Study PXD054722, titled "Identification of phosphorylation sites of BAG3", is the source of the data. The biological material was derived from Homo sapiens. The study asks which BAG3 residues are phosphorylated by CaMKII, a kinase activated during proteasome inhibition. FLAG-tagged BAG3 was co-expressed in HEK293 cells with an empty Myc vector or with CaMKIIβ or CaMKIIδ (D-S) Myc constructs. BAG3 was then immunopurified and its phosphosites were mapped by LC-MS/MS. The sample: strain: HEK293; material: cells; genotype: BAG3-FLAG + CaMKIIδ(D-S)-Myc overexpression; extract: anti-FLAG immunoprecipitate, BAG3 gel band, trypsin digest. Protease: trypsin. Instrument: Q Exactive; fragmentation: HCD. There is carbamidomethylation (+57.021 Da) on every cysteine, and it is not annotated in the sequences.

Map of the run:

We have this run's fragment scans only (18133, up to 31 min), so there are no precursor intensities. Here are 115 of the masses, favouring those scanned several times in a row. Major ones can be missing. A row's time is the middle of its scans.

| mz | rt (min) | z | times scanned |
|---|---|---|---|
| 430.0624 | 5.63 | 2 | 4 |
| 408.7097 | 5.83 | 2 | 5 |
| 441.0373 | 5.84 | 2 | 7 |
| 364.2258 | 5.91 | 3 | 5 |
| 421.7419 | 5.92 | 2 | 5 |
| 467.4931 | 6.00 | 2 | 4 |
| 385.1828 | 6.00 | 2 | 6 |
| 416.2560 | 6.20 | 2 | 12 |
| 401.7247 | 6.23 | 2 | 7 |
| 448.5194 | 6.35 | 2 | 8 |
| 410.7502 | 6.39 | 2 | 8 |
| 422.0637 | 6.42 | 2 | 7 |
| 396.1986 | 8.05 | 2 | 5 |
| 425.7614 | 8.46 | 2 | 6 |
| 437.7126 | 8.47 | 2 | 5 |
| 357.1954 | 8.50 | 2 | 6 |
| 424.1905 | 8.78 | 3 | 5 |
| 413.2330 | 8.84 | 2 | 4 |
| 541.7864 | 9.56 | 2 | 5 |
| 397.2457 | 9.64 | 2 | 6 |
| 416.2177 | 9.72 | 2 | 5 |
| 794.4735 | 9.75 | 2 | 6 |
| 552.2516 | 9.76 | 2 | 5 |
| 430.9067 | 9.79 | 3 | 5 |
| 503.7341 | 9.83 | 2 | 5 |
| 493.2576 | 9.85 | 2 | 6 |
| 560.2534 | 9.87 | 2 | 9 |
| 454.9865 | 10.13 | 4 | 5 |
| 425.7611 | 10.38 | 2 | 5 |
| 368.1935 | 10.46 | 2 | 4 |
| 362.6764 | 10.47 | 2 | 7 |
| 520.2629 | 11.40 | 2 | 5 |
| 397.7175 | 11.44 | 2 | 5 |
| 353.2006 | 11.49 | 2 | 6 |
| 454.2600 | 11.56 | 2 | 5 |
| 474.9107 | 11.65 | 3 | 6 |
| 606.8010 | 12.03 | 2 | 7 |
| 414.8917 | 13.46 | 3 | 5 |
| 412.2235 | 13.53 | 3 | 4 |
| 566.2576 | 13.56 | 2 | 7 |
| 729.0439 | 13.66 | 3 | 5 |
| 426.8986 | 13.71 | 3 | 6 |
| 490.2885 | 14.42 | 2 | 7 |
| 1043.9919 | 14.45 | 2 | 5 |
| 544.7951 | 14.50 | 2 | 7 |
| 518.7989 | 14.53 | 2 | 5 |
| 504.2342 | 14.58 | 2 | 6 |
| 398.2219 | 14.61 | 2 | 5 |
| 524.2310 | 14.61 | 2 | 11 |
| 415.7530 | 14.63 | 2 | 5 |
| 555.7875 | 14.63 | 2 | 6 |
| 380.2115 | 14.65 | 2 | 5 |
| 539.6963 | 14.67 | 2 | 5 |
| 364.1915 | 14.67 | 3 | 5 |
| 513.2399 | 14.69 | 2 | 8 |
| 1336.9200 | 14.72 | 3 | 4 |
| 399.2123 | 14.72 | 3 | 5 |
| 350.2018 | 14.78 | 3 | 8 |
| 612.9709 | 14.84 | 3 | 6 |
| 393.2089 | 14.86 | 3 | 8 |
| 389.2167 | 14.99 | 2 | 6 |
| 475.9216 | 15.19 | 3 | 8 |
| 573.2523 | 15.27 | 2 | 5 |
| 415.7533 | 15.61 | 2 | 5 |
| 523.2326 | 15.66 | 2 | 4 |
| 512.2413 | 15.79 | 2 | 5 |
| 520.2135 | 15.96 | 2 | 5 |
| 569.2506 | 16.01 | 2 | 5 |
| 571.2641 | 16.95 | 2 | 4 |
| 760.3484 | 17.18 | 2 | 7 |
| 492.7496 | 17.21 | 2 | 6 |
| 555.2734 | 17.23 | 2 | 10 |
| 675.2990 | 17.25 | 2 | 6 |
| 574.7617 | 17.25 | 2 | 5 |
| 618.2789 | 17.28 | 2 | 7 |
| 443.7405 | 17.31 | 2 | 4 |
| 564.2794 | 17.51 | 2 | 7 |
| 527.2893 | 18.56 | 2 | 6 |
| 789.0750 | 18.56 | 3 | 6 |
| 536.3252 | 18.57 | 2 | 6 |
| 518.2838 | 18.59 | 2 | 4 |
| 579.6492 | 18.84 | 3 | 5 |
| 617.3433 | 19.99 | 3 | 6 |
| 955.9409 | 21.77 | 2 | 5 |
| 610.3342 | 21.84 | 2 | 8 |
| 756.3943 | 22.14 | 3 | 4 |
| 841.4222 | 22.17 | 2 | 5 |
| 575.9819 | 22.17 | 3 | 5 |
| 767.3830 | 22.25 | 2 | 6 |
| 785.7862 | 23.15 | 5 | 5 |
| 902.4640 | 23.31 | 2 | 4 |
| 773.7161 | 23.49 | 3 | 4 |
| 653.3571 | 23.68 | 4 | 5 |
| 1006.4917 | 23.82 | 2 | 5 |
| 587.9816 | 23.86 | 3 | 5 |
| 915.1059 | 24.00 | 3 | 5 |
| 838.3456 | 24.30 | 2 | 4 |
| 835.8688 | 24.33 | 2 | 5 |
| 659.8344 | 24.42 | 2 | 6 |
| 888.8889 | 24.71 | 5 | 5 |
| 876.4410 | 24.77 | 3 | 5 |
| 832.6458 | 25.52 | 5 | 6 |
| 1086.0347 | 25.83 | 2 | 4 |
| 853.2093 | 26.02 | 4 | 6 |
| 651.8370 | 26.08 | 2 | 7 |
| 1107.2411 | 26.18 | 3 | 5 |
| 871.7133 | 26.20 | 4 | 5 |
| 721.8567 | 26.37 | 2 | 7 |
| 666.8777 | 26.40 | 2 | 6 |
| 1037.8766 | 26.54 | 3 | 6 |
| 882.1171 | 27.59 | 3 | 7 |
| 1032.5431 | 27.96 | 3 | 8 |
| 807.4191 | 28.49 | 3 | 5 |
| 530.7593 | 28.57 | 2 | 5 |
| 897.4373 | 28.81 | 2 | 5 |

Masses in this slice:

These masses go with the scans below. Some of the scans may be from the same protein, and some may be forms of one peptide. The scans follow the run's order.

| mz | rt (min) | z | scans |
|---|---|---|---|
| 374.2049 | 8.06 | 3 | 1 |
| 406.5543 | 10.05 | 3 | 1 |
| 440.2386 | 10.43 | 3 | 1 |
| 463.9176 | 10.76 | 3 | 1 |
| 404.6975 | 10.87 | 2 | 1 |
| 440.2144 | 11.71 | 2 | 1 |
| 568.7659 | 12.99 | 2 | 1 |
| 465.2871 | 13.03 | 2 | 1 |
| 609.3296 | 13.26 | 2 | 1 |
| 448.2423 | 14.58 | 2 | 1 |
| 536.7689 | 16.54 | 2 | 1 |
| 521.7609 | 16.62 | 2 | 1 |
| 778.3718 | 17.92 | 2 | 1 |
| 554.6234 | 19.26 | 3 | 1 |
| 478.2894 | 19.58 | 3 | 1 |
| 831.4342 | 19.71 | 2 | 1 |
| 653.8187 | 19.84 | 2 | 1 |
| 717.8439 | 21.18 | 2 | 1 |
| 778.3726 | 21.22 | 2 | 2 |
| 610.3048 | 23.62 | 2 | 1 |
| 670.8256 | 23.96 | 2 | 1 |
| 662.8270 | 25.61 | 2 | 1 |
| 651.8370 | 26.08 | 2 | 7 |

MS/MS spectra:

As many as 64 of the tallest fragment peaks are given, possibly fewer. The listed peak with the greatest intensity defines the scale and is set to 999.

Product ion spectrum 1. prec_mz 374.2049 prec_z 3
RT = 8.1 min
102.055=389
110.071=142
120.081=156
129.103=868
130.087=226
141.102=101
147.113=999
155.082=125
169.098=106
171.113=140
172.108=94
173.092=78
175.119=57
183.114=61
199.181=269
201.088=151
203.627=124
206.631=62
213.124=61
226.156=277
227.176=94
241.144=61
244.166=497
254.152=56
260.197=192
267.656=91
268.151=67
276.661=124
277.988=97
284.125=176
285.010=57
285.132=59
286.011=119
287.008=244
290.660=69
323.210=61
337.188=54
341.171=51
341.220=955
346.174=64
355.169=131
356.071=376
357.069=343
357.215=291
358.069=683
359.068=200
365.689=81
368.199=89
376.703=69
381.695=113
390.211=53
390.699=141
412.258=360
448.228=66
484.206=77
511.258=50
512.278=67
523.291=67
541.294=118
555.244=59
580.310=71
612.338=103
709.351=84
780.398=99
Ion assignments: 147.113 -> y1, 244.166 -> y2, 341.220 -> y3, 171.113 -> y3(2+), 412.258 -> y4, 206.631 -> y4(2+), 541.294 -> y5, 612.338 -> y6, 448.228 -> y9(2+), 512.278 -> y10(2+), 226.156 -> b2, 323.210 -> b3, 580.310 -> b6, 290.660 -> b6(2+), 709.351 -> b7, 780.398 -> b8, 390.699 -> b8(2+), 129.103 -> y1-H2O, 130.087 -> y1-NH3, 523.291 -> y5-H2O, 346.174 -> b7-H2O(2+), 381.695 -> b8-H2O(2+), 368.199 -> prec-H2O(3+), 141.102 -> AP-CO internal, 155.082 -> PG internal, 169.098 -> AP internal, 173.092 -> EA-CO internal, 201.088 -> EA internal, 284.125 -> PGE internal, 484.206 -> PGEAE internal, 555.244 -> PGEAEA internal, 102.055 -> imm E
Possible sequences: {"PKPGEAEAPPK": "99%"}
Protein: BAG family molecular chaperone regulator 3 (BAG3, O95817)

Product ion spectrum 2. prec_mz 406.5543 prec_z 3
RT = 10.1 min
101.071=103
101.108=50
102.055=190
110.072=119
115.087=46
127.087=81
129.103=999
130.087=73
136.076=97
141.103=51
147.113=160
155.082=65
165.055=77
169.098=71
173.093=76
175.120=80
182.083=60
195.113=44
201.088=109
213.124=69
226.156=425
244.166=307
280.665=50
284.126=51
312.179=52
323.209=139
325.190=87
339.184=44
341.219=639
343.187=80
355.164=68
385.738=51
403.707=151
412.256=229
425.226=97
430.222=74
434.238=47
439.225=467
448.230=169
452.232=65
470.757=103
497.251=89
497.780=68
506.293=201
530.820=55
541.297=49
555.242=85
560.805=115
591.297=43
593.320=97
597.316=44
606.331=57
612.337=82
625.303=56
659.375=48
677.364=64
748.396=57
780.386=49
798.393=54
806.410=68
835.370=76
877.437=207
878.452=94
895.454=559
Relative to scan 1, this peptide measures about 97.05 Da heavier. Shared peaks include scan 1's y1, y2, y3, y4, y5, y6 and y9(2+). Shifted by that mass, divided by the ion's charge: scan 1's b2 to 323.209 (b3 here), b6 to 677.364 (b7 here), b6(2+) to 339.184 (b7(2+) here), b7 to 806.410 (b8 here), b8 to 877.437 (b9 here).
Ion assignments: 147.113 -> y1, 244.166 -> y2, 341.219 -> y3, 412.256 -> y4, 541.297 -> y5, 612.337 -> y6, 895.454 -> y9, 448.230 -> y9(2+), 560.805 -> y11(2+), 195.113 -> b2, 323.209 -> b3, 606.331 -> b6, 677.364 -> b7, 339.184 -> b7(2+), 806.410 -> b8, 403.707 -> b8(2+), 877.437 -> b9, 439.225 -> b9(2+), 129.103 -> y1-H2O, 130.087 -> y1-NH3, 226.156 -> y2-H2O, 780.386 -> y8-H2O, 430.222 -> b9-H2O(2+), 127.087 -> PG-CO internal, 141.103 -> AP-CO internal, 155.082 -> PG internal, 169.098 -> AP internal, 173.093 -> EA-CO internal, 201.088 -> EA internal, 284.126 -> PGE internal, 355.164 -> PGEA internal, 555.242 -> PGEAEA internal, 101.108 -> imm K, 102.055 -> imm E
Possible sequences: {"PPKPGEAEAPPK": "99%"}
Protein: BAG family molecular chaperone regulator 3 (BAG3, O95817)

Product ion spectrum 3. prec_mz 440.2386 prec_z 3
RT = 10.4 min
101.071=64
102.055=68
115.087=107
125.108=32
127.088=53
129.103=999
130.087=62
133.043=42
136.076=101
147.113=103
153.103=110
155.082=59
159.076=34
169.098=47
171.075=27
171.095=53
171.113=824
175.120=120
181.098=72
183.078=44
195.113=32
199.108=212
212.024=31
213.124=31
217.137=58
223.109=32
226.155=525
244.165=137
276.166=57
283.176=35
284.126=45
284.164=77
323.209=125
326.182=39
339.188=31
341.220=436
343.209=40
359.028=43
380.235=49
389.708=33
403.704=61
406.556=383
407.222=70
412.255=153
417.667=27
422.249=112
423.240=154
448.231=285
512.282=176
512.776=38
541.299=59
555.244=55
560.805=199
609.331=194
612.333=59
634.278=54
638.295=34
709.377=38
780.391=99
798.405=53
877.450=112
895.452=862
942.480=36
Against scan 2, the neutral mass is about 101.05 Da heavier. The peaks in common include scan 2's y2, y3, y4, y5, y6, y9, y9(2+) and y11(2+). Shifted by that mass, divided by the ion's charge: that scan's b7(2+) to 389.708 (b8(2+) here).
Ion assignments: 147.113 -> y1, 244.165 -> y2, 341.220 -> y3, 171.113 -> y3(2+), 412.255 -> y4, 541.299 -> y5, 612.333 -> y6, 798.405 -> y8, 895.452 -> y9, 448.231 -> y9(2+), 512.282 -> y10(2+), 560.805 -> y11(2+), 609.331 -> y12(2+), 406.556 -> y12(3+), 199.108 -> b2, 389.708 -> b8(2+), 129.103 -> y1-H2O, 130.087 -> y1-NH3, 226.155 -> y2-H2O, 323.209 -> y3-H2O, 780.391 -> y8-H2O, 877.450 -> y9-H2O, 181.098 -> b2-H2O, 127.088 -> PG-CO internal, 155.082 -> PG internal, 169.098 -> AP internal, 195.113 -> PP internal, 283.176 -> KPG internal, 284.126 -> PGE internal, 555.244 -> PGEAEA internal, 102.055 -> imm E
Possible sequences: {"TPPKPGEAEAPPK": "99%"}
Protein: BAG family molecular chaperone regulator 3 (BAG3, O95817)

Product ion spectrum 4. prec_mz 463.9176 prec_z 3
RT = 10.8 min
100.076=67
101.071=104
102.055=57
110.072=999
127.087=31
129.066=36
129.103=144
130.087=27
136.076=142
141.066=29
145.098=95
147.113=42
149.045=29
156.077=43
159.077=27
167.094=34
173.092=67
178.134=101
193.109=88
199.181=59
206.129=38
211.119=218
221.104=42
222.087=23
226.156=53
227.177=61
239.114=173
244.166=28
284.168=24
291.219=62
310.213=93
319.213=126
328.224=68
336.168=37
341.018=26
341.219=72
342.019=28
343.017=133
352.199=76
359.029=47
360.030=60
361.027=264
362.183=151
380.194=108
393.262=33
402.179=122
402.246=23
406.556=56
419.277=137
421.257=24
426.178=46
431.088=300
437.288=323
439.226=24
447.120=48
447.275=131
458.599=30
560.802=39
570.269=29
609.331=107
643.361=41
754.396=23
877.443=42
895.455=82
Against scan 3, this peptide measures about 71.04 Da heavier. Recurring here: that scan's y1, y2, y3, y9, y11(2+), y12(2+) and y12(3+).
Ion assignments: 147.113 -> y1, 244.166 -> y2, 341.219 -> y3, 895.455 -> y9, 560.802 -> y11(2+), 609.331 -> y12(2+), 406.556 -> y12(3+), 173.092 -> b2, 129.103 -> y1-H2O, 130.087 -> y1-NH3, 226.156 -> y2-H2O, 877.443 -> y9-H2O, 439.226 -> y9-H2O(2+), 145.098 -> a2, 102.055 -> imm E
Possible sequences: {"ATPPKPGEAEAPPK": "90%"}
Protein: BAG family molecular chaperone regulator 3 (BAG3, O95817)

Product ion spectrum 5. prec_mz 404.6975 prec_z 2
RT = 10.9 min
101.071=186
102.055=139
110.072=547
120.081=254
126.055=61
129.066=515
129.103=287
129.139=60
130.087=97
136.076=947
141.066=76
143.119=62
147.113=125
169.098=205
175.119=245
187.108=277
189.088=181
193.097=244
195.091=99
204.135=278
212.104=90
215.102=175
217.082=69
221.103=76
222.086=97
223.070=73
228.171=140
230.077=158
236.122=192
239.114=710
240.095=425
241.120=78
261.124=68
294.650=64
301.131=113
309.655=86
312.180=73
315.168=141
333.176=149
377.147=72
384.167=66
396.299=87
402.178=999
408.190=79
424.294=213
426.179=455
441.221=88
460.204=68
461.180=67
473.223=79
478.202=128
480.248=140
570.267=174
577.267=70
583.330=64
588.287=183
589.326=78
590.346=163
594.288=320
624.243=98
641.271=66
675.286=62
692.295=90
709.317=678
Ion assignments: 147.113 -> y1, 204.135 -> y2, 333.176 -> y3, 480.248 -> y4, 594.288 -> y5, 709.317 -> y6, 215.102 -> b2, 129.103 -> y1-H2O, 130.087 -> y1-NH3, 315.168 -> y3-H2O, 577.267 -> y5-NH3, 692.295 -> y6-NH3, 187.108 -> a2, 377.147 -> DNF internal, 102.055 -> imm E, 120.081 -> imm F
Possible sequences: {"VDNFEGK": "99%"}
Protein: BAG family molecular chaperone regulator 3 (BAG3, O95817)

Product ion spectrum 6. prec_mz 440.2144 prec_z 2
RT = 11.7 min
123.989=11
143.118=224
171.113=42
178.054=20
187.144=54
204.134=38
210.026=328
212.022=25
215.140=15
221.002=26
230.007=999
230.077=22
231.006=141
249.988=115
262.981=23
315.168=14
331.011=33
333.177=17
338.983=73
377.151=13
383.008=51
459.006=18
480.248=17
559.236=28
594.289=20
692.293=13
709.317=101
Against scan 5, this peptide measures about 71.03 Da heavier. Recurring here: scan 5's y2, y3, y4, y5 and y6.
Ion assignments: 204.134 -> y2, 333.177 -> y3, 480.248 -> y4, 594.289 -> y5, 709.317 -> y6, 171.113 -> b2, 315.168 -> y3-H2O, 692.293 -> y6-NH3, 143.118 -> a2
Possible sequences: {"AVDNFEGK": "95%"}
Protein: BAG family molecular chaperone regulator 3 (BAG3, O95817)

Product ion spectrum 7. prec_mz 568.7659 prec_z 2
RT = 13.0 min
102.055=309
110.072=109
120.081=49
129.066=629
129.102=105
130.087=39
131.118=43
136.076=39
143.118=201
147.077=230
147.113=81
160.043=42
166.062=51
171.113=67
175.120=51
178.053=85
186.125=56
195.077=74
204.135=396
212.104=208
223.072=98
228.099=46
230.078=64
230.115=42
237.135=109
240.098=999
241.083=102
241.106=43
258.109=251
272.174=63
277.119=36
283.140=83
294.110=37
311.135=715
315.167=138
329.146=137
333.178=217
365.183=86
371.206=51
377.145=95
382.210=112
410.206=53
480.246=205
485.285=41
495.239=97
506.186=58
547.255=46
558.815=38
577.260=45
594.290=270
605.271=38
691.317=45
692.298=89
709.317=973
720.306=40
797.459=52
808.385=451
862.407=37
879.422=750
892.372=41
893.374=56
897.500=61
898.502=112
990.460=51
Against scan 6, the neutral mass is about 257.10 Da heavier. Shared peaks include scan 6's y2, y3, y4, y5 and y6.
Ion assignments: 147.113 -> y1, 204.135 -> y2, 333.178 -> y3, 480.246 -> y4, 594.290 -> y5, 709.317 -> y6, 808.385 -> y7, 879.422 -> y8, 258.109 -> b2, 329.146 -> b3, 129.102 -> y1-H2O, 130.087 -> y1-NH3, 186.125 -> y2-H2O, 315.167 -> y3-H2O, 577.260 -> y5-NH3, 990.460 -> y9-NH3, 495.239 -> y9-H2O(2+), 240.098 -> b2-H2O, 241.083 -> b2-NH3, 311.135 -> b3-H2O, 410.206 -> b4-H2O, 102.055 -> a1, 230.115 -> a2, 143.118 -> AV-CO internal, 171.113 -> AV internal, 230.078 -> DN internal, 277.119 -> FE internal, 377.145 -> DNF internal, 506.186 -> DNFE internal, 120.081 -> imm F
Possible sequences: {"EQAVDNFEGK": "99%"}
Protein: BAG family molecular chaperone regulator 3 (BAG3, O95817)

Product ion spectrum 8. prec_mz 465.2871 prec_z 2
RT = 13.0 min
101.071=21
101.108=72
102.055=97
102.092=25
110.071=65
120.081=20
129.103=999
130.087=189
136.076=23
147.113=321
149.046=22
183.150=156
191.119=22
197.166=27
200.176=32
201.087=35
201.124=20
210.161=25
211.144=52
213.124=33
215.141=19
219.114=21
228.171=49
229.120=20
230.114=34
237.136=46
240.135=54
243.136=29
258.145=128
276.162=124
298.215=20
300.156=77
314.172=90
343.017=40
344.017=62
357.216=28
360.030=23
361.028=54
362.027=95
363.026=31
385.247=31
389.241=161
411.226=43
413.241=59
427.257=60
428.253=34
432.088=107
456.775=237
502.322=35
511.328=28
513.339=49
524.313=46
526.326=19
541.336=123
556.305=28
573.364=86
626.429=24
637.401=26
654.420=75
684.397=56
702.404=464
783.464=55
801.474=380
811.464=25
Ion assignments: 147.113 -> y1, 389.241 -> y3, 502.322 -> y4, 573.364 -> y5, 702.404 -> y6, 801.474 -> y7, 228.171 -> b2, 357.216 -> b3, 428.253 -> b4, 541.336 -> b5, 654.420 -> b6, 783.464 -> b7, 129.103 -> y1-H2O, 130.087 -> y1-NH3, 258.145 -> y2-H2O, 684.397 -> y6-H2O, 210.161 -> b2-H2O, 211.144 -> b2-NH3, 411.226 -> b4-NH3, 524.313 -> b5-NH3, 101.108 -> a1, 200.176 -> a2, 513.339 -> a5, 626.429 -> a6, 456.775 -> prec-NH3(2+), 201.087 -> EA internal, 201.124 -> VE-CO internal, 215.141 -> LE-CO internal, 229.120 -> VE internal, 243.136 -> LE internal, 298.215 -> AIL internal, 300.156 -> VEA internal, 314.172 -> EAI internal, 413.241 -> VEAI internal, 427.257 -> EAIL internal, 102.055 -> imm E
Possible sequences: {"KVEAILEK": "99%"}
Protein: BAG family molecular chaperone regulator 3 (BAG3, O95817)

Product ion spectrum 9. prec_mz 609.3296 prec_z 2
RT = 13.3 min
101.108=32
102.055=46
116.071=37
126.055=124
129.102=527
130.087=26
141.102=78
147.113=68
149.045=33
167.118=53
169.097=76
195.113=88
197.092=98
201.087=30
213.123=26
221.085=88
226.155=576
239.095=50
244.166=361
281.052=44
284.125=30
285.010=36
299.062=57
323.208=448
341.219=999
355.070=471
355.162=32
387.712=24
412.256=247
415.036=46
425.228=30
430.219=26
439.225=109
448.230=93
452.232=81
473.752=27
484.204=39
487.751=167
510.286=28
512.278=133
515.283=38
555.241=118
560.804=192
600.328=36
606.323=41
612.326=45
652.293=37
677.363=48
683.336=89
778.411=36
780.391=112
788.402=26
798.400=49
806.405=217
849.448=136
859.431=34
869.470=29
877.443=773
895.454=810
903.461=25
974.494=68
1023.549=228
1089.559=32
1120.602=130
Same neutral mass as scan 2, in a different charge state, but 3 min later. Recurring here: scan 2's b9(2+), y1, y2, y3, y4, y9, y9(2+) and y11(2+).
Ion assignments: 147.113 -> y1, 244.166 -> y2, 341.219 -> y3, 412.256 -> y4, 798.400 -> y8, 895.454 -> y9, 448.230 -> y9(2+), 1023.549 -> y10, 512.278 -> y10(2+), 1120.602 -> y11, 560.804 -> y11(2+), 195.113 -> b2, 323.208 -> b3, 606.323 -> b6, 677.363 -> b7, 806.405 -> b8, 877.443 -> b9, 439.225 -> b9(2+), 974.494 -> b10, 487.751 -> b10(2+), 129.102 -> y1-H2O, 130.087 -> y1-NH3, 226.155 -> y2-H2O, 780.391 -> y8-H2O, 788.402 -> b8-H2O, 859.431 -> b9-H2O, 430.219 -> b9-H2O(2+), 167.118 -> a2, 778.411 -> a8, 849.448 -> a9, 600.328 -> prec-H2O(2+), 141.102 -> AP-CO internal, 169.097 -> AP internal, 201.087 -> EA internal, 284.125 -> PGE internal, 355.162 -> PGEA internal, 484.204 -> PGEAE internal, 555.241 -> PGEAEA internal, 101.108 -> imm K, 102.055 -> imm E
Possible sequences: {"PPKPGEAEAPPK": "99%"}
Protein: BAG family molecular chaperone regulator 3 (BAG3, O95817)

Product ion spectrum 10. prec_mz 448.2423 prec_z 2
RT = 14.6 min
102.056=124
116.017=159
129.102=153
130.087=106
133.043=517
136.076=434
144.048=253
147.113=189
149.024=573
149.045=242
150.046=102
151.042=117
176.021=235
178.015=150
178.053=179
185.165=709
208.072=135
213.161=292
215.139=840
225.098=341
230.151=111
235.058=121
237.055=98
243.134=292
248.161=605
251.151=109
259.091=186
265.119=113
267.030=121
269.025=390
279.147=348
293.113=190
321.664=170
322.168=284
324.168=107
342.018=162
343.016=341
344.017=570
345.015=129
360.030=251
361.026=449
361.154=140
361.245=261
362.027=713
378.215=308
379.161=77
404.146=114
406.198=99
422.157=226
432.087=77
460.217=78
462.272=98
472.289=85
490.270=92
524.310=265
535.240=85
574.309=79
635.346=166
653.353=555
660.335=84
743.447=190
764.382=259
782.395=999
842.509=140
Ion assignments: 147.113 -> y1, 248.161 -> y2, 361.245 -> y3, 524.310 -> y4, 653.353 -> y5, 782.395 -> y6, 243.134 -> b2, 535.240 -> b4, 129.102 -> y1-H2O, 130.087 -> y1-NH3, 230.151 -> y2-H2O, 635.346 -> y5-H2O, 764.382 -> y6-H2O, 215.139 -> a2, 404.146 -> EEY-H2O internal, 406.198 -> EYL internal, 422.157 -> EEY internal, 102.056 -> imm E, 136.076 -> imm Y
Possible sequences: {"IEEYLTK": "99%"}
Protein: BAG family molecular chaperone regulator 3 (BAG3, O95817)

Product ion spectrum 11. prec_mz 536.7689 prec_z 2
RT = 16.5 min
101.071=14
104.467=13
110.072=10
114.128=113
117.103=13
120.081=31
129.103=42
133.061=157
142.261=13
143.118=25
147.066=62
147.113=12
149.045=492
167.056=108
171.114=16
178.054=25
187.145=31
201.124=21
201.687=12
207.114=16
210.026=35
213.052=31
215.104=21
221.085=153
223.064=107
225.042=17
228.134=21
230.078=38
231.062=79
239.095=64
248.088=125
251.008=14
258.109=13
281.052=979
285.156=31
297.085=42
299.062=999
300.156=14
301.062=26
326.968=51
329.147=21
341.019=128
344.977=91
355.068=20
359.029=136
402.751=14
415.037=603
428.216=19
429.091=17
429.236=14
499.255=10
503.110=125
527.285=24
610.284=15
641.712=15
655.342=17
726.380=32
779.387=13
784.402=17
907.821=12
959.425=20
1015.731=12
Ion assignments: 133.061 -> y1, 248.088 -> y2, 228.134 -> b2, 285.156 -> b3, 527.285 -> b5, 655.342 -> b6, 726.380 -> b7, 230.078 -> y2-H2O, 231.062 -> y2-NH3, 329.147 -> y3-H2O, 101.071 -> imm Q
Possible sequences: {"VQGLEQAVDN": "90%"}
Protein: BAG family molecular chaperone regulator 3 (BAG3, O95817)

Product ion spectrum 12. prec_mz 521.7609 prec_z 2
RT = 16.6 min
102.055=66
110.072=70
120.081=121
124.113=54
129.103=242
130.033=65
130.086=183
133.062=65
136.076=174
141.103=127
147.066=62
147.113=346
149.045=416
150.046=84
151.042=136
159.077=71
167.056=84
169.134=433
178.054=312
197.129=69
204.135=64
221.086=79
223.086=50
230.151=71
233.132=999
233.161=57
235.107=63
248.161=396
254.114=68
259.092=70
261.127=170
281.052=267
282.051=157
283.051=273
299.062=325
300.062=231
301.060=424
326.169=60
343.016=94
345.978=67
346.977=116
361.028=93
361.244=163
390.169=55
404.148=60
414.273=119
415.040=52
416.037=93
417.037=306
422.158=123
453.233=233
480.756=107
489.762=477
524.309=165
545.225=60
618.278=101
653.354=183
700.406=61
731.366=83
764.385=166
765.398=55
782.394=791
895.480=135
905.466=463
Compared with scan 10, this peptide measures about 147.04 Da heavier. The peaks in common include scan 10's y1, y2, y3, y4, y5 and y6. Shifted by that mass: scan 10's b2 to 390.169 (b3 here).
Ion assignments: 147.113 -> y1, 248.161 -> y2, 361.244 -> y3, 524.309 -> y4, 653.354 -> y5, 782.394 -> y6, 895.480 -> y7, 261.127 -> b2, 390.169 -> b3, 129.103 -> y1-H2O, 130.086 -> y1-NH3, 230.151 -> y2-H2O, 764.385 -> y6-H2O, 197.129 -> b2-CH4SO, 326.169 -> b3-CH4SO, 618.278 -> b5-CH4SO, 731.366 -> b6-CH4SO, 233.132 -> a2, 489.762 -> prec-CH4SO(2+), 404.148 -> EEY-H2O internal, 422.158 -> EEY internal, 102.055 -> imm E, 136.076 -> imm Y
Possible sequences: {"M(+15.99)IEEYLTK": "99%"}
Protein: BAG family molecular chaperone regulator 3 (BAG3, O95817)

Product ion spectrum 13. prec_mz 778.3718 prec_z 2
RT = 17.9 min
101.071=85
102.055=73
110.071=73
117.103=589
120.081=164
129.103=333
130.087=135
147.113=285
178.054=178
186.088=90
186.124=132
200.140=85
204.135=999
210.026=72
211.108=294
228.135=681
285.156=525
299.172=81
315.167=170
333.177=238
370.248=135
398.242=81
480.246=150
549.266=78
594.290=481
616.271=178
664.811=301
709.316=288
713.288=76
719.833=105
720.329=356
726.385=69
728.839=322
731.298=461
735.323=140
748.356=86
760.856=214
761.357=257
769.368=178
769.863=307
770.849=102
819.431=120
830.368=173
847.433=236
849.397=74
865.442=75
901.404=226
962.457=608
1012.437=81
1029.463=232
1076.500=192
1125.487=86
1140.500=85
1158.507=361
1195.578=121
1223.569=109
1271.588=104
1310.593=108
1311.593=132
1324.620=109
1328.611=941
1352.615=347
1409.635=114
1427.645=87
Ion assignments: none
Possible sequences: unknown

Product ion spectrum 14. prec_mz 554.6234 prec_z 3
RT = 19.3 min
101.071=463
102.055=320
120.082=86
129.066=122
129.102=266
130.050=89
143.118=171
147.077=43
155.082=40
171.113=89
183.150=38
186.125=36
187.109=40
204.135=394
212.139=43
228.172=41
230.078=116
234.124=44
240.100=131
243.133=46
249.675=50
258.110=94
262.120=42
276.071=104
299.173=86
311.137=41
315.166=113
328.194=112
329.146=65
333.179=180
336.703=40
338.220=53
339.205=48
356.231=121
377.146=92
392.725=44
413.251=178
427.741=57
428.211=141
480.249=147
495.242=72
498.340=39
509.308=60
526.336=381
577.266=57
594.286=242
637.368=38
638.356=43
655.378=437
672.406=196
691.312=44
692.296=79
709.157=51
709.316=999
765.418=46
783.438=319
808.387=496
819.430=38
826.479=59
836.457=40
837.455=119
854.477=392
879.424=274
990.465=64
Compared with scan 7, the neutral mass is about 525.33 Da heavier. Shared peaks include that scan's y2, y3, y4, y5, y6, y7 and y8. Moved by the same mass: scan 7's b2 to 783.438 (b7 here), b3 to 854.477 (b8 here).
Ion assignments: 204.135 -> y2, 333.179 -> y3, 480.249 -> y4, 594.286 -> y5, 709.316 -> y6, 808.387 -> y7, 879.424 -> y8, 228.172 -> b2, 356.231 -> b3, 413.251 -> b4, 526.336 -> b5, 655.378 -> b6, 328.194 -> b6(2+), 783.438 -> b7, 854.477 -> b8, 427.741 -> b8(2+), 129.102 -> y1-H2O, 186.125 -> y2-H2O, 187.109 -> y2-NH3, 315.166 -> y3-H2O, 577.266 -> y5-NH3, 691.312 -> y6-H2O, 692.296 -> y6-NH3, 990.465 -> y9-NH3, 495.242 -> y9-H2O(2+), 338.220 -> b3-H2O, 339.205 -> b3-NH3, 509.308 -> b5-NH3, 637.368 -> b6-H2O, 638.356 -> b6-NH3, 836.457 -> b8-H2O, 837.455 -> b8-NH3, 498.340 -> a5, 826.479 -> a8, 143.118 -> GL-CO internal, 171.113 -> GL internal, 230.078 -> DN internal, 234.124 -> NF-CO internal, 240.100 -> EQ-H2O internal, 243.133 -> LE internal, 258.110 -> EQ internal, 262.120 -> NF internal, 299.173 -> QGL internal, 311.137 -> EQA-H2O internal, 329.146 -> EQA internal, 377.146 -> DNF internal, 101.071 -> imm Q, 102.055 -> imm E, 120.082 -> imm F
Possible sequences: {"KVQGLEQAVDNFEGK": "99%"}
Protein: BAG family molecular chaperone regulator 3 (BAG3, O95817)

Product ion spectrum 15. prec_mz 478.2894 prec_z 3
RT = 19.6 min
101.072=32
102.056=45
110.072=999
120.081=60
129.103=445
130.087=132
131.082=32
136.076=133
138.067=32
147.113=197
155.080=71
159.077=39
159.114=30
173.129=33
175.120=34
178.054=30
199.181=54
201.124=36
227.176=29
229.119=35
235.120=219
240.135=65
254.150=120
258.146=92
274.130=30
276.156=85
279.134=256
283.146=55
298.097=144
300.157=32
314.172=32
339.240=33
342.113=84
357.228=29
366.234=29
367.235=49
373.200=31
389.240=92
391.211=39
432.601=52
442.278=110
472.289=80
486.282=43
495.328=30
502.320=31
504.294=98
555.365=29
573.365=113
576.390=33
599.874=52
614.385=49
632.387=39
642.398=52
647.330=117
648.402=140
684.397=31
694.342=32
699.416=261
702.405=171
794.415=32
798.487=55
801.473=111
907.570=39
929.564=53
Against scan 8, this peptide measures about 503.29 Da heavier. Shared peaks include scan 8's y1, y3, y4, y5, y6 and y7.
Ion assignments: 147.113 -> y1, 276.156 -> y2, 389.240 -> y3, 502.320 -> y4, 573.365 -> y5, 702.405 -> y6, 801.473 -> y7, 929.564 -> y8, 599.874 -> y11(2+), 648.402 -> y12(2+), 432.601 -> y12(3+), 235.120 -> b2, 391.211 -> b4, 504.294 -> b5, 632.387 -> b6, 366.234 -> b7(2+), 129.103 -> y1-H2O, 130.087 -> y1-NH3, 258.146 -> y2-H2O, 684.397 -> y6-H2O, 274.130 -> b3-H2O, 373.200 -> b4-H2O, 486.282 -> b5-H2O, 614.385 -> b6-H2O, 357.228 -> b7-H2O(2+), 472.289 -> prec-H2O(3+), 155.080 -> PG internal, 199.181 -> IL-CO internal, 201.124 -> VE-CO internal, 227.176 -> IL internal, 229.119 -> VE internal, 254.150 -> PGV internal, 300.157 -> VEA internal, 314.172 -> EAI internal, 367.235 -> PGVL internal, 495.328 -> PGVLK internal, 102.056 -> imm E, 110.072 -> imm H
Possible sequences: {"HPGVLKVEAILEK": "99%"}
Protein: BAG family molecular chaperone regulator 3 (BAG3, O95817)

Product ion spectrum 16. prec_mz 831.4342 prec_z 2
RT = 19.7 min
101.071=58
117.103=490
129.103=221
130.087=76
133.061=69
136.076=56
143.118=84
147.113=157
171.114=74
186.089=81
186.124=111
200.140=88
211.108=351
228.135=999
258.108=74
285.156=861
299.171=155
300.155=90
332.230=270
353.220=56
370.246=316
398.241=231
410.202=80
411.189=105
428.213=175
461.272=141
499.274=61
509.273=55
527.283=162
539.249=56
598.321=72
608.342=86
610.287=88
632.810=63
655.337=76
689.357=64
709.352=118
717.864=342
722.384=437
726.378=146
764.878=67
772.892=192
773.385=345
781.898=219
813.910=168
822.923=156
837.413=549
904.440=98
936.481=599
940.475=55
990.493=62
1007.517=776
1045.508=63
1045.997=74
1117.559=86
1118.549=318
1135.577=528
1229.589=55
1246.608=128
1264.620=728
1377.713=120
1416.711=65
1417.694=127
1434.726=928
Compared with scan 11, this peptide measures about 589.33 Da heavier. Recurring here: scan 11's b2, b3, b5, b6 and b7. Shifted by that mass: that scan's y1 to 722.384 (y6 here), y2 to 837.413 (y7 here).
Ion assignments: 147.113 -> y1, 332.230 -> y3, 461.272 -> y4, 608.342 -> y5, 722.384 -> y6, 837.413 -> y7, 936.481 -> y8, 1007.517 -> y9, 1135.577 -> y10, 1264.620 -> y11, 632.810 -> y11(2+), 1377.713 -> y12, 689.357 -> y12(2+), 1434.726 -> y13, 717.864 -> y13(2+), 781.898 -> y14(2+), 228.135 -> b2, 285.156 -> b3, 398.241 -> b4, 527.283 -> b5, 655.337 -> b6, 726.378 -> b7, 940.475 -> b9, 129.103 -> y1-H2O, 130.087 -> y1-NH3, 410.202 -> y7-H2O(2+), 990.493 -> y9-NH3, 1117.559 -> y10-H2O, 1118.549 -> y10-NH3, 1246.608 -> y11-H2O, 1416.711 -> y13-H2O, 1417.694 -> y13-NH3, 772.892 -> y14-H2O(2+), 773.385 -> y14-NH3(2+), 211.108 -> b2-NH3, 509.273 -> b5-H2O, 709.352 -> b7-NH3, 200.140 -> a2, 370.246 -> a4, 822.923 -> prec-NH3(2+), 143.118 -> GL-CO internal, 171.114 -> GL internal, 186.089 -> QG internal, 186.124 -> GK internal, 258.108 -> EQ internal, 299.171 -> QGL internal, 300.155 -> GLE internal, 428.213 -> QGLE internal, 101.071 -> imm Q
Possible sequences: {"VQGLEQAVDNFEGKK": "90%"}
Protein: BAG family molecular chaperone regulator 3 (BAG3, O95817)

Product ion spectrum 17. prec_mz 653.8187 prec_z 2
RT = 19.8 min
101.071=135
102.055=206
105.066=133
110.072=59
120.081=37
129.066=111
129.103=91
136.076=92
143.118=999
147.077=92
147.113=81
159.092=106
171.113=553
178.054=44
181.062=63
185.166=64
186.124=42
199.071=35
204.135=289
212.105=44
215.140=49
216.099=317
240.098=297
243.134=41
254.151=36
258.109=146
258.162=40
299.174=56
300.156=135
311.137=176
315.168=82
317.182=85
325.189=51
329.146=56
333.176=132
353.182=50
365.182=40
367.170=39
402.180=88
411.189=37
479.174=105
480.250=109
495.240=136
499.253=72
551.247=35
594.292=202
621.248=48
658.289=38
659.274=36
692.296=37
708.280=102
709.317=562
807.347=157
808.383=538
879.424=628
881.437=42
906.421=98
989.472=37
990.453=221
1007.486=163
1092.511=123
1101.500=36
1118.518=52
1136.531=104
Compared with scan 7, the neutral mass is about 170.11 Da heavier. Shared peaks include scan 7's y1, y2, y3, y4, y5, y6, y7 and y8. Shifted by that mass: that scan's b3 to 499.253 (b5 here).
Ion assignments: 147.113 -> y1, 204.135 -> y2, 333.176 -> y3, 480.250 -> y4, 594.292 -> y5, 709.317 -> y6, 808.383 -> y7, 879.424 -> y8, 1007.486 -> y9, 1136.531 -> y10, 171.113 -> b2, 300.156 -> b3, 499.253 -> b5, 129.103 -> y1-H2O, 186.124 -> y2-H2O, 315.168 -> y3-H2O, 692.296 -> y6-NH3, 989.472 -> y9-H2O, 990.453 -> y9-NH3, 495.240 -> y9-H2O(2+), 1118.518 -> y10-H2O, 411.189 -> b4-NH3, 143.118 -> a2, 215.140 -> LE-CO internal, 240.098 -> EQ-H2O internal, 243.134 -> LE internal, 258.109 -> EQ internal, 299.174 -> QAV internal, 311.137 -> EQA-H2O internal, 329.146 -> EQA internal, 101.071 -> imm Q, 102.055 -> imm E, 120.081 -> imm F
Possible sequences: {"GLEQAVDNFEGK": "99%"}
Protein: BAG family molecular chaperone regulator 3 (BAG3, O95817)

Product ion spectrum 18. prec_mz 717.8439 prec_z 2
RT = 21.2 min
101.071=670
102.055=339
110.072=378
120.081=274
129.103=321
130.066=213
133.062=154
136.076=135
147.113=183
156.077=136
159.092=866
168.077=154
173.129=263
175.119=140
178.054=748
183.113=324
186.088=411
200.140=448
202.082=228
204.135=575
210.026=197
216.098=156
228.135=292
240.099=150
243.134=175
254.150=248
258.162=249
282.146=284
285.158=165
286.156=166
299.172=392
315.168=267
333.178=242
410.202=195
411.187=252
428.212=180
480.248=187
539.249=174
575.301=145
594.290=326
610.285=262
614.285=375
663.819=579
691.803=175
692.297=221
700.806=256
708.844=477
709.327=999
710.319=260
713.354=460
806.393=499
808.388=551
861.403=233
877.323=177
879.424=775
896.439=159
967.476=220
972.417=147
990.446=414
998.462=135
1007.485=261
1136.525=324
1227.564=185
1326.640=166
Compared with scan 17, the neutral mass is about 128.05 Da heavier. Recurring here: scan 17's y2, y3, y4, y5, y7, y8, y9 and y10. Shifted by that mass: that scan's b2 to 299.172 (b3 here), b3 to 428.212 (b4 here).
Ion assignments: 147.113 -> y1, 204.135 -> y2, 333.178 -> y3, 480.248 -> y4, 594.290 -> y5, 808.388 -> y7, 879.424 -> y8, 1007.485 -> y9, 1136.525 -> y10, 186.088 -> b2, 299.172 -> b3, 428.212 -> b4, 129.103 -> y1-H2O, 315.168 -> y3-H2O, 692.297 -> y6-NH3, 168.077 -> b2-H2O, 282.146 -> b3-NH3, 410.202 -> b4-H2O, 411.187 -> b4-NH3, 539.249 -> b5-NH3, 610.285 -> b6-NH3, 101.071 -> a1, 708.844 -> prec-H2O(2+), 243.134 -> LE internal, 102.055 -> imm E, 120.081 -> imm F
Possible sequences: {"QGLEQAVDNFEGK": "99%"}
Protein: BAG family molecular chaperone regulator 3 (BAG3, O95817)

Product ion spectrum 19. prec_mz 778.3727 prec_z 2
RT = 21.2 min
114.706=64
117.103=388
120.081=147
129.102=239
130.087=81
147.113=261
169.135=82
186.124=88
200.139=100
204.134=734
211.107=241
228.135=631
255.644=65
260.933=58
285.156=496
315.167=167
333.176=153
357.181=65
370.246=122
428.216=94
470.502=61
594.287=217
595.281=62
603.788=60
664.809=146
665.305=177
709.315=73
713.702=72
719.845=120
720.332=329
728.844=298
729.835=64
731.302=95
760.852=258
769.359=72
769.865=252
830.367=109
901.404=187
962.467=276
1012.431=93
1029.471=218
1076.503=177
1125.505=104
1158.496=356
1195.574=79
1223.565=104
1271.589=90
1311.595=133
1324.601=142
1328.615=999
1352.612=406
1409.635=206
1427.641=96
Against scan 14, this peptide measures about 106.12 Da lighter. Recurring here: that scan's y2, y3 and y5.
Ion assignments: 147.113 -> y1, 204.134 -> y2, 333.176 -> y3, 594.287 -> y5, 731.302 -> y6, 830.367 -> y7, 901.404 -> y8, 1029.471 -> y9, 1158.496 -> y10, 1271.589 -> y11, 1328.615 -> y12, 664.809 -> y12(2+), 728.844 -> y13(2+), 228.135 -> b2, 285.156 -> b3, 962.467 -> b9, 1076.503 -> b10, 1223.565 -> b11, 1352.612 -> b12, 1409.635 -> b13, 129.102 -> y1-H2O, 130.087 -> y1-NH3, 186.124 -> y2-H2O, 315.167 -> y3-H2O, 1012.431 -> y9-NH3, 1311.595 -> y12-NH3, 720.332 -> y13-NH3(2+), 211.107 -> b2-NH3, 200.139 -> a2, 1195.574 -> a11, 769.359 -> prec-H2O(2+), 769.865 -> prec-NH3(2+), 428.216 -> QGLE internal, 120.081 -> imm F, 665.305 -> y12(2+) iso1
Possible sequences: {"VQGLEQAVDNFEGK and a sodium ion in place of a proton (+21.982 Da), position not fixed by the fragments": "90%"}
Protein: BAG family molecular chaperone regulator 3 (BAG3, O95817)

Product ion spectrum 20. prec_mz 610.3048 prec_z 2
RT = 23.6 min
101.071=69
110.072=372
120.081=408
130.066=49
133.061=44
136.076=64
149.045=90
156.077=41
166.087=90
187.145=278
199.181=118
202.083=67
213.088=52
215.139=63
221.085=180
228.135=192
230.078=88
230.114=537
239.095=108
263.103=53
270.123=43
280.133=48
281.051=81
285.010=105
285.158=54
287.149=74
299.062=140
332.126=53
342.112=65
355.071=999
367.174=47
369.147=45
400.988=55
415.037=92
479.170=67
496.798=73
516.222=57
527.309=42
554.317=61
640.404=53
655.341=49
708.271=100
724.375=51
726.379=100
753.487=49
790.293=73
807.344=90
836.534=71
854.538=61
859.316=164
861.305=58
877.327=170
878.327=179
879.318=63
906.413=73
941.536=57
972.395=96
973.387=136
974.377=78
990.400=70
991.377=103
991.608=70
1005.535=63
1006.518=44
Relative to scan 11, this peptide measures about 147.07 Da heavier. Recurring here: scan 11's b2, b3, b6 and b7. Shifted by that mass: scan 11's y1 to 280.133 (y2 here).
Ion assignments: 166.087 -> y1, 280.133 -> y2, 228.135 -> b2, 285.158 -> b3, 655.341 -> b6, 726.379 -> b7, 263.103 -> y2-NH3, 101.071 -> imm Q, 120.081 -> imm F
Possible sequences: {"VQGLEQAVDNF": "80%"}
Protein: BAG family molecular chaperone regulator 3 (BAG3, O95817), if the peptide is right

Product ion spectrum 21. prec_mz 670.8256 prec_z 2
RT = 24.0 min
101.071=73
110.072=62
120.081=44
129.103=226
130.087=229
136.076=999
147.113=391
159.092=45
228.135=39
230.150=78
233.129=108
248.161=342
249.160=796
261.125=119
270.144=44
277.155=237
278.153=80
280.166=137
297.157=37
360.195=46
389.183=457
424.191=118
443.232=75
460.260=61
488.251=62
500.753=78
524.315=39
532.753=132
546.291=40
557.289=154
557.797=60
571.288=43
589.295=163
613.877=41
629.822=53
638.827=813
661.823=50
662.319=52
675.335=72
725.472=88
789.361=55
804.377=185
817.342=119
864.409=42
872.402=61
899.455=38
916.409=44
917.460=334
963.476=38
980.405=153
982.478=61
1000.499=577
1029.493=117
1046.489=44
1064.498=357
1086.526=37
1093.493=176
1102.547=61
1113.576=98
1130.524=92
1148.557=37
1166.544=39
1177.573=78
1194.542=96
Relative to scan 12, this peptide measures about 298.13 Da heavier. Recurring here: scan 12's y1, y2 and y4.
Ion assignments: 147.113 -> y1, 248.161 -> y2, 524.315 -> y4, 804.377 -> y6, 917.460 -> y7, 1064.498 -> y8, 532.753 -> y8(2+), 1177.573 -> y9, 589.295 -> y9(2+), 277.155 -> b2, 424.191 -> b3, 817.342 -> b6, 980.405 -> b7, 1093.493 -> b8, 1194.542 -> b9, 129.103 -> y1-H2O, 130.087 -> y1-NH3, 230.150 -> y2-H2O, 899.455 -> y7-H2O, 1000.499 -> y8-CH4SO, 1046.489 -> y8-H2O, 500.753 -> y8-CH4SO(2+), 1113.576 -> y9-CH4SO, 360.195 -> b3-CH4SO, 916.409 -> b7-CH4SO, 1029.493 -> b8-CH4SO, 249.160 -> a2, 1166.544 -> a9, 638.827 -> prec-CH4SO(2+), 661.823 -> prec-H2O(2+), 662.319 -> prec-NH3(2+), 136.076 -> imm Y
Possible sequences: {"YLM(+15.99)IEEYLTK + a sodium ion in place of a proton (+21.982 Da) (site open)": "90%"}
Protein: BAG family molecular chaperone regulator 3 (BAG3, O95817)

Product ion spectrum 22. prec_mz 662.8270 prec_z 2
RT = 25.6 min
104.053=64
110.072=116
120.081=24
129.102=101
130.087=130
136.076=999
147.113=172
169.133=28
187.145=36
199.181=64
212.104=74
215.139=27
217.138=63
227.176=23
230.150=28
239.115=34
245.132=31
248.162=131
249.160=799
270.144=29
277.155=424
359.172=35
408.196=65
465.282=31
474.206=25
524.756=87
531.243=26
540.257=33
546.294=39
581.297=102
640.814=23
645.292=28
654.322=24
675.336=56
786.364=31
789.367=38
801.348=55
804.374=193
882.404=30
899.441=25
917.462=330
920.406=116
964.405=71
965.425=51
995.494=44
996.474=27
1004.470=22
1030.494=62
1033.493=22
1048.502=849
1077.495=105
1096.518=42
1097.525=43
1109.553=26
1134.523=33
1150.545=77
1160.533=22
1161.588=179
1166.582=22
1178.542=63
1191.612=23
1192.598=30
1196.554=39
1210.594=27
Compared with scan 21, this peptide measures about 16.00 Da lighter. Recurring here: scan 21's b2, y1, y2, y6 and y7. Moved by the same mass: that scan's b3 to 408.196, b6 to 801.348, b7 to 964.405, b8 to 1077.495, b9 to 1178.542.
Ion assignments: 147.113 -> y1, 248.162 -> y2, 675.336 -> y5, 804.374 -> y6, 917.462 -> y7, 1048.502 -> y8, 524.756 -> y8(2+), 1161.588 -> y9, 581.297 -> y9(2+), 277.155 -> b2, 408.196 -> b3, 801.348 -> b6, 964.405 -> b7, 1077.495 -> b8, 1178.542 -> b9, 129.102 -> y1-H2O, 130.087 -> y1-NH3, 230.150 -> y2-H2O, 786.364 -> y6-H2O, 1030.494 -> y8-H2O, 1160.533 -> b9-H2O, 249.160 -> a2, 1150.545 -> a9, 654.322 -> prec-NH3(2+), 187.145 -> LT-CO internal, 215.139 -> LT internal, 217.138 -> LM-CO internal, 245.132 -> LM internal, 104.053 -> imm M, 136.076 -> imm Y
Possible sequences: {"YLMIEEYLTK and a sodium ion in place of a proton (+21.982 Da), position not fixed by the fragments": "90%"}
Protein: BAG family molecular chaperone regulator 3 (BAG3, O95817)

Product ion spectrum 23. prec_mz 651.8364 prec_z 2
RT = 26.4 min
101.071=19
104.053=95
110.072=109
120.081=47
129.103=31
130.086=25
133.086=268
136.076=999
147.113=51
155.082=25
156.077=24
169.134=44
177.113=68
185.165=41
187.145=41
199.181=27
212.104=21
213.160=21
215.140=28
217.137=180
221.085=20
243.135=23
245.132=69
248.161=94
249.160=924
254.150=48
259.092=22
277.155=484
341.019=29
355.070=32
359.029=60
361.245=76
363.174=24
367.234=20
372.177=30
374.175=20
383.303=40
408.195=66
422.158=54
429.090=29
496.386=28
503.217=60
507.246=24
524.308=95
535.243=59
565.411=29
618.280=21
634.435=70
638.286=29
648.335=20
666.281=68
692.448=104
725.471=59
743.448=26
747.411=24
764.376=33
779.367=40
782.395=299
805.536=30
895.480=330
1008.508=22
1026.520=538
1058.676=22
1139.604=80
Against scan 22, this peptide measures about 21.98 Da lighter. Shared peaks include that scan's b2, b3, y1 and y2. Shifted by that mass: scan 22's b6 to 779.367, y6 to 782.395, y7 to 895.480, y8 to 1026.520, y9 to 1139.604.
Ion assignments: 147.113 -> y1, 248.161 -> y2, 361.245 -> y3, 524.308 -> y4, 782.395 -> y6, 895.480 -> y7, 1026.520 -> y8, 1139.604 -> y9, 277.155 -> b2, 408.195 -> b3, 779.367 -> b6, 129.103 -> y1-H2O, 130.086 -> y1-NH3, 1008.508 -> y8-H2O, 249.160 -> a2, 187.145 -> LT-CO internal, 215.140 -> LT internal, 217.137 -> LM-CO internal, 243.135 -> IE internal, 245.132 -> LM internal, 259.092 -> EE internal, 372.177 -> IEE internal, 374.175 -> MIE internal, 422.158 -> EEY internal, 503.217 -> MIEE internal, 507.246 -> EYLT internal, 535.243 -> IEEY internal, 104.053 -> imm M, 136.076 -> imm Y
Possible sequences: {"YLMIEEYLTK": "99%"}
Protein: BAG family molecular chaperone regulator 3 (BAG3, O95817)

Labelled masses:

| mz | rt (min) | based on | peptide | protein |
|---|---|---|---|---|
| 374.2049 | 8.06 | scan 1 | PKPGEAEAPPK | BAG3 |
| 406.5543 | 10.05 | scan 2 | PPKPGEAEAPPK | BAG3 |
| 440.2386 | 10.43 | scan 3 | TPPKPGEAEAPPK | BAG3 |
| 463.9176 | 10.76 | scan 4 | ATPPKPGEAEAPPK | BAG3 |
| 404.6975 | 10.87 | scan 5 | VDNFEGK | BAG3 |
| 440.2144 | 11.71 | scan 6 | AVDNFEGK | BAG3 |
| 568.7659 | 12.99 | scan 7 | EQAVDNFEGK | BAG3 |
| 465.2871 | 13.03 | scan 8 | KVEAILEK | BAG3 |
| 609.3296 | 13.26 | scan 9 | PPKPGEAEAPPK | BAG3 |
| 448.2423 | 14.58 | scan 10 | IEEYLTK | BAG3 |
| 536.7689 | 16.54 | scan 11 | VQGLEQAVDN | BAG3 |
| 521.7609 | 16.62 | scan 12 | M(+15.99)IEEYLTK | BAG3 |
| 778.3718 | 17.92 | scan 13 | not assigned | - |
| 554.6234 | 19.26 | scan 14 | KVQGLEQAVDNFEGK | BAG3 |
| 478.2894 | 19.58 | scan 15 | HPGVLKVEAILEK | BAG3 |
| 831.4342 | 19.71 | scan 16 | VQGLEQAVDNFEGKK | BAG3 |
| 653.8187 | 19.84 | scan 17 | GLEQAVDNFEGK | BAG3 |
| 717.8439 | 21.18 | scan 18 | QGLEQAVDNFEGK | BAG3 |
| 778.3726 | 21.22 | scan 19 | VQGLEQAVDNFEGK with a sodium ion in place of a proton (+21.982 Da); the site is not settled | BAG3 |
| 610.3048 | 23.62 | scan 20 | VQGLEQAVDNF (uncertain) | BAG3, if the peptide is right |
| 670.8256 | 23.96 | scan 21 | YLM(+15.99)IEEYLTK plus a sodium ion in place of a proton (+21.982 Da), site not determined | BAG3 |
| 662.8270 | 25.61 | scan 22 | YLMIEEYLTK with a sodium ion in place of a proton (+21.982 Da) (unlocalised) | BAG3 |
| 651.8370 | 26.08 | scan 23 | YLMIEEYLTK | BAG3 |

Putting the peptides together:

- Scans 1, 2, 3, 4, 5, 6, 7, 8, 9, 10, 11, 12, 14, 15, 16, 17, 18, 19, 21, 22 and 23: 18 peptides of BAG family molecular chaperone regulator 3 (BAG3, O95817). These scans cover residues 405-446 and 451-460 of its 575 residues. Scan 20 may belong here too.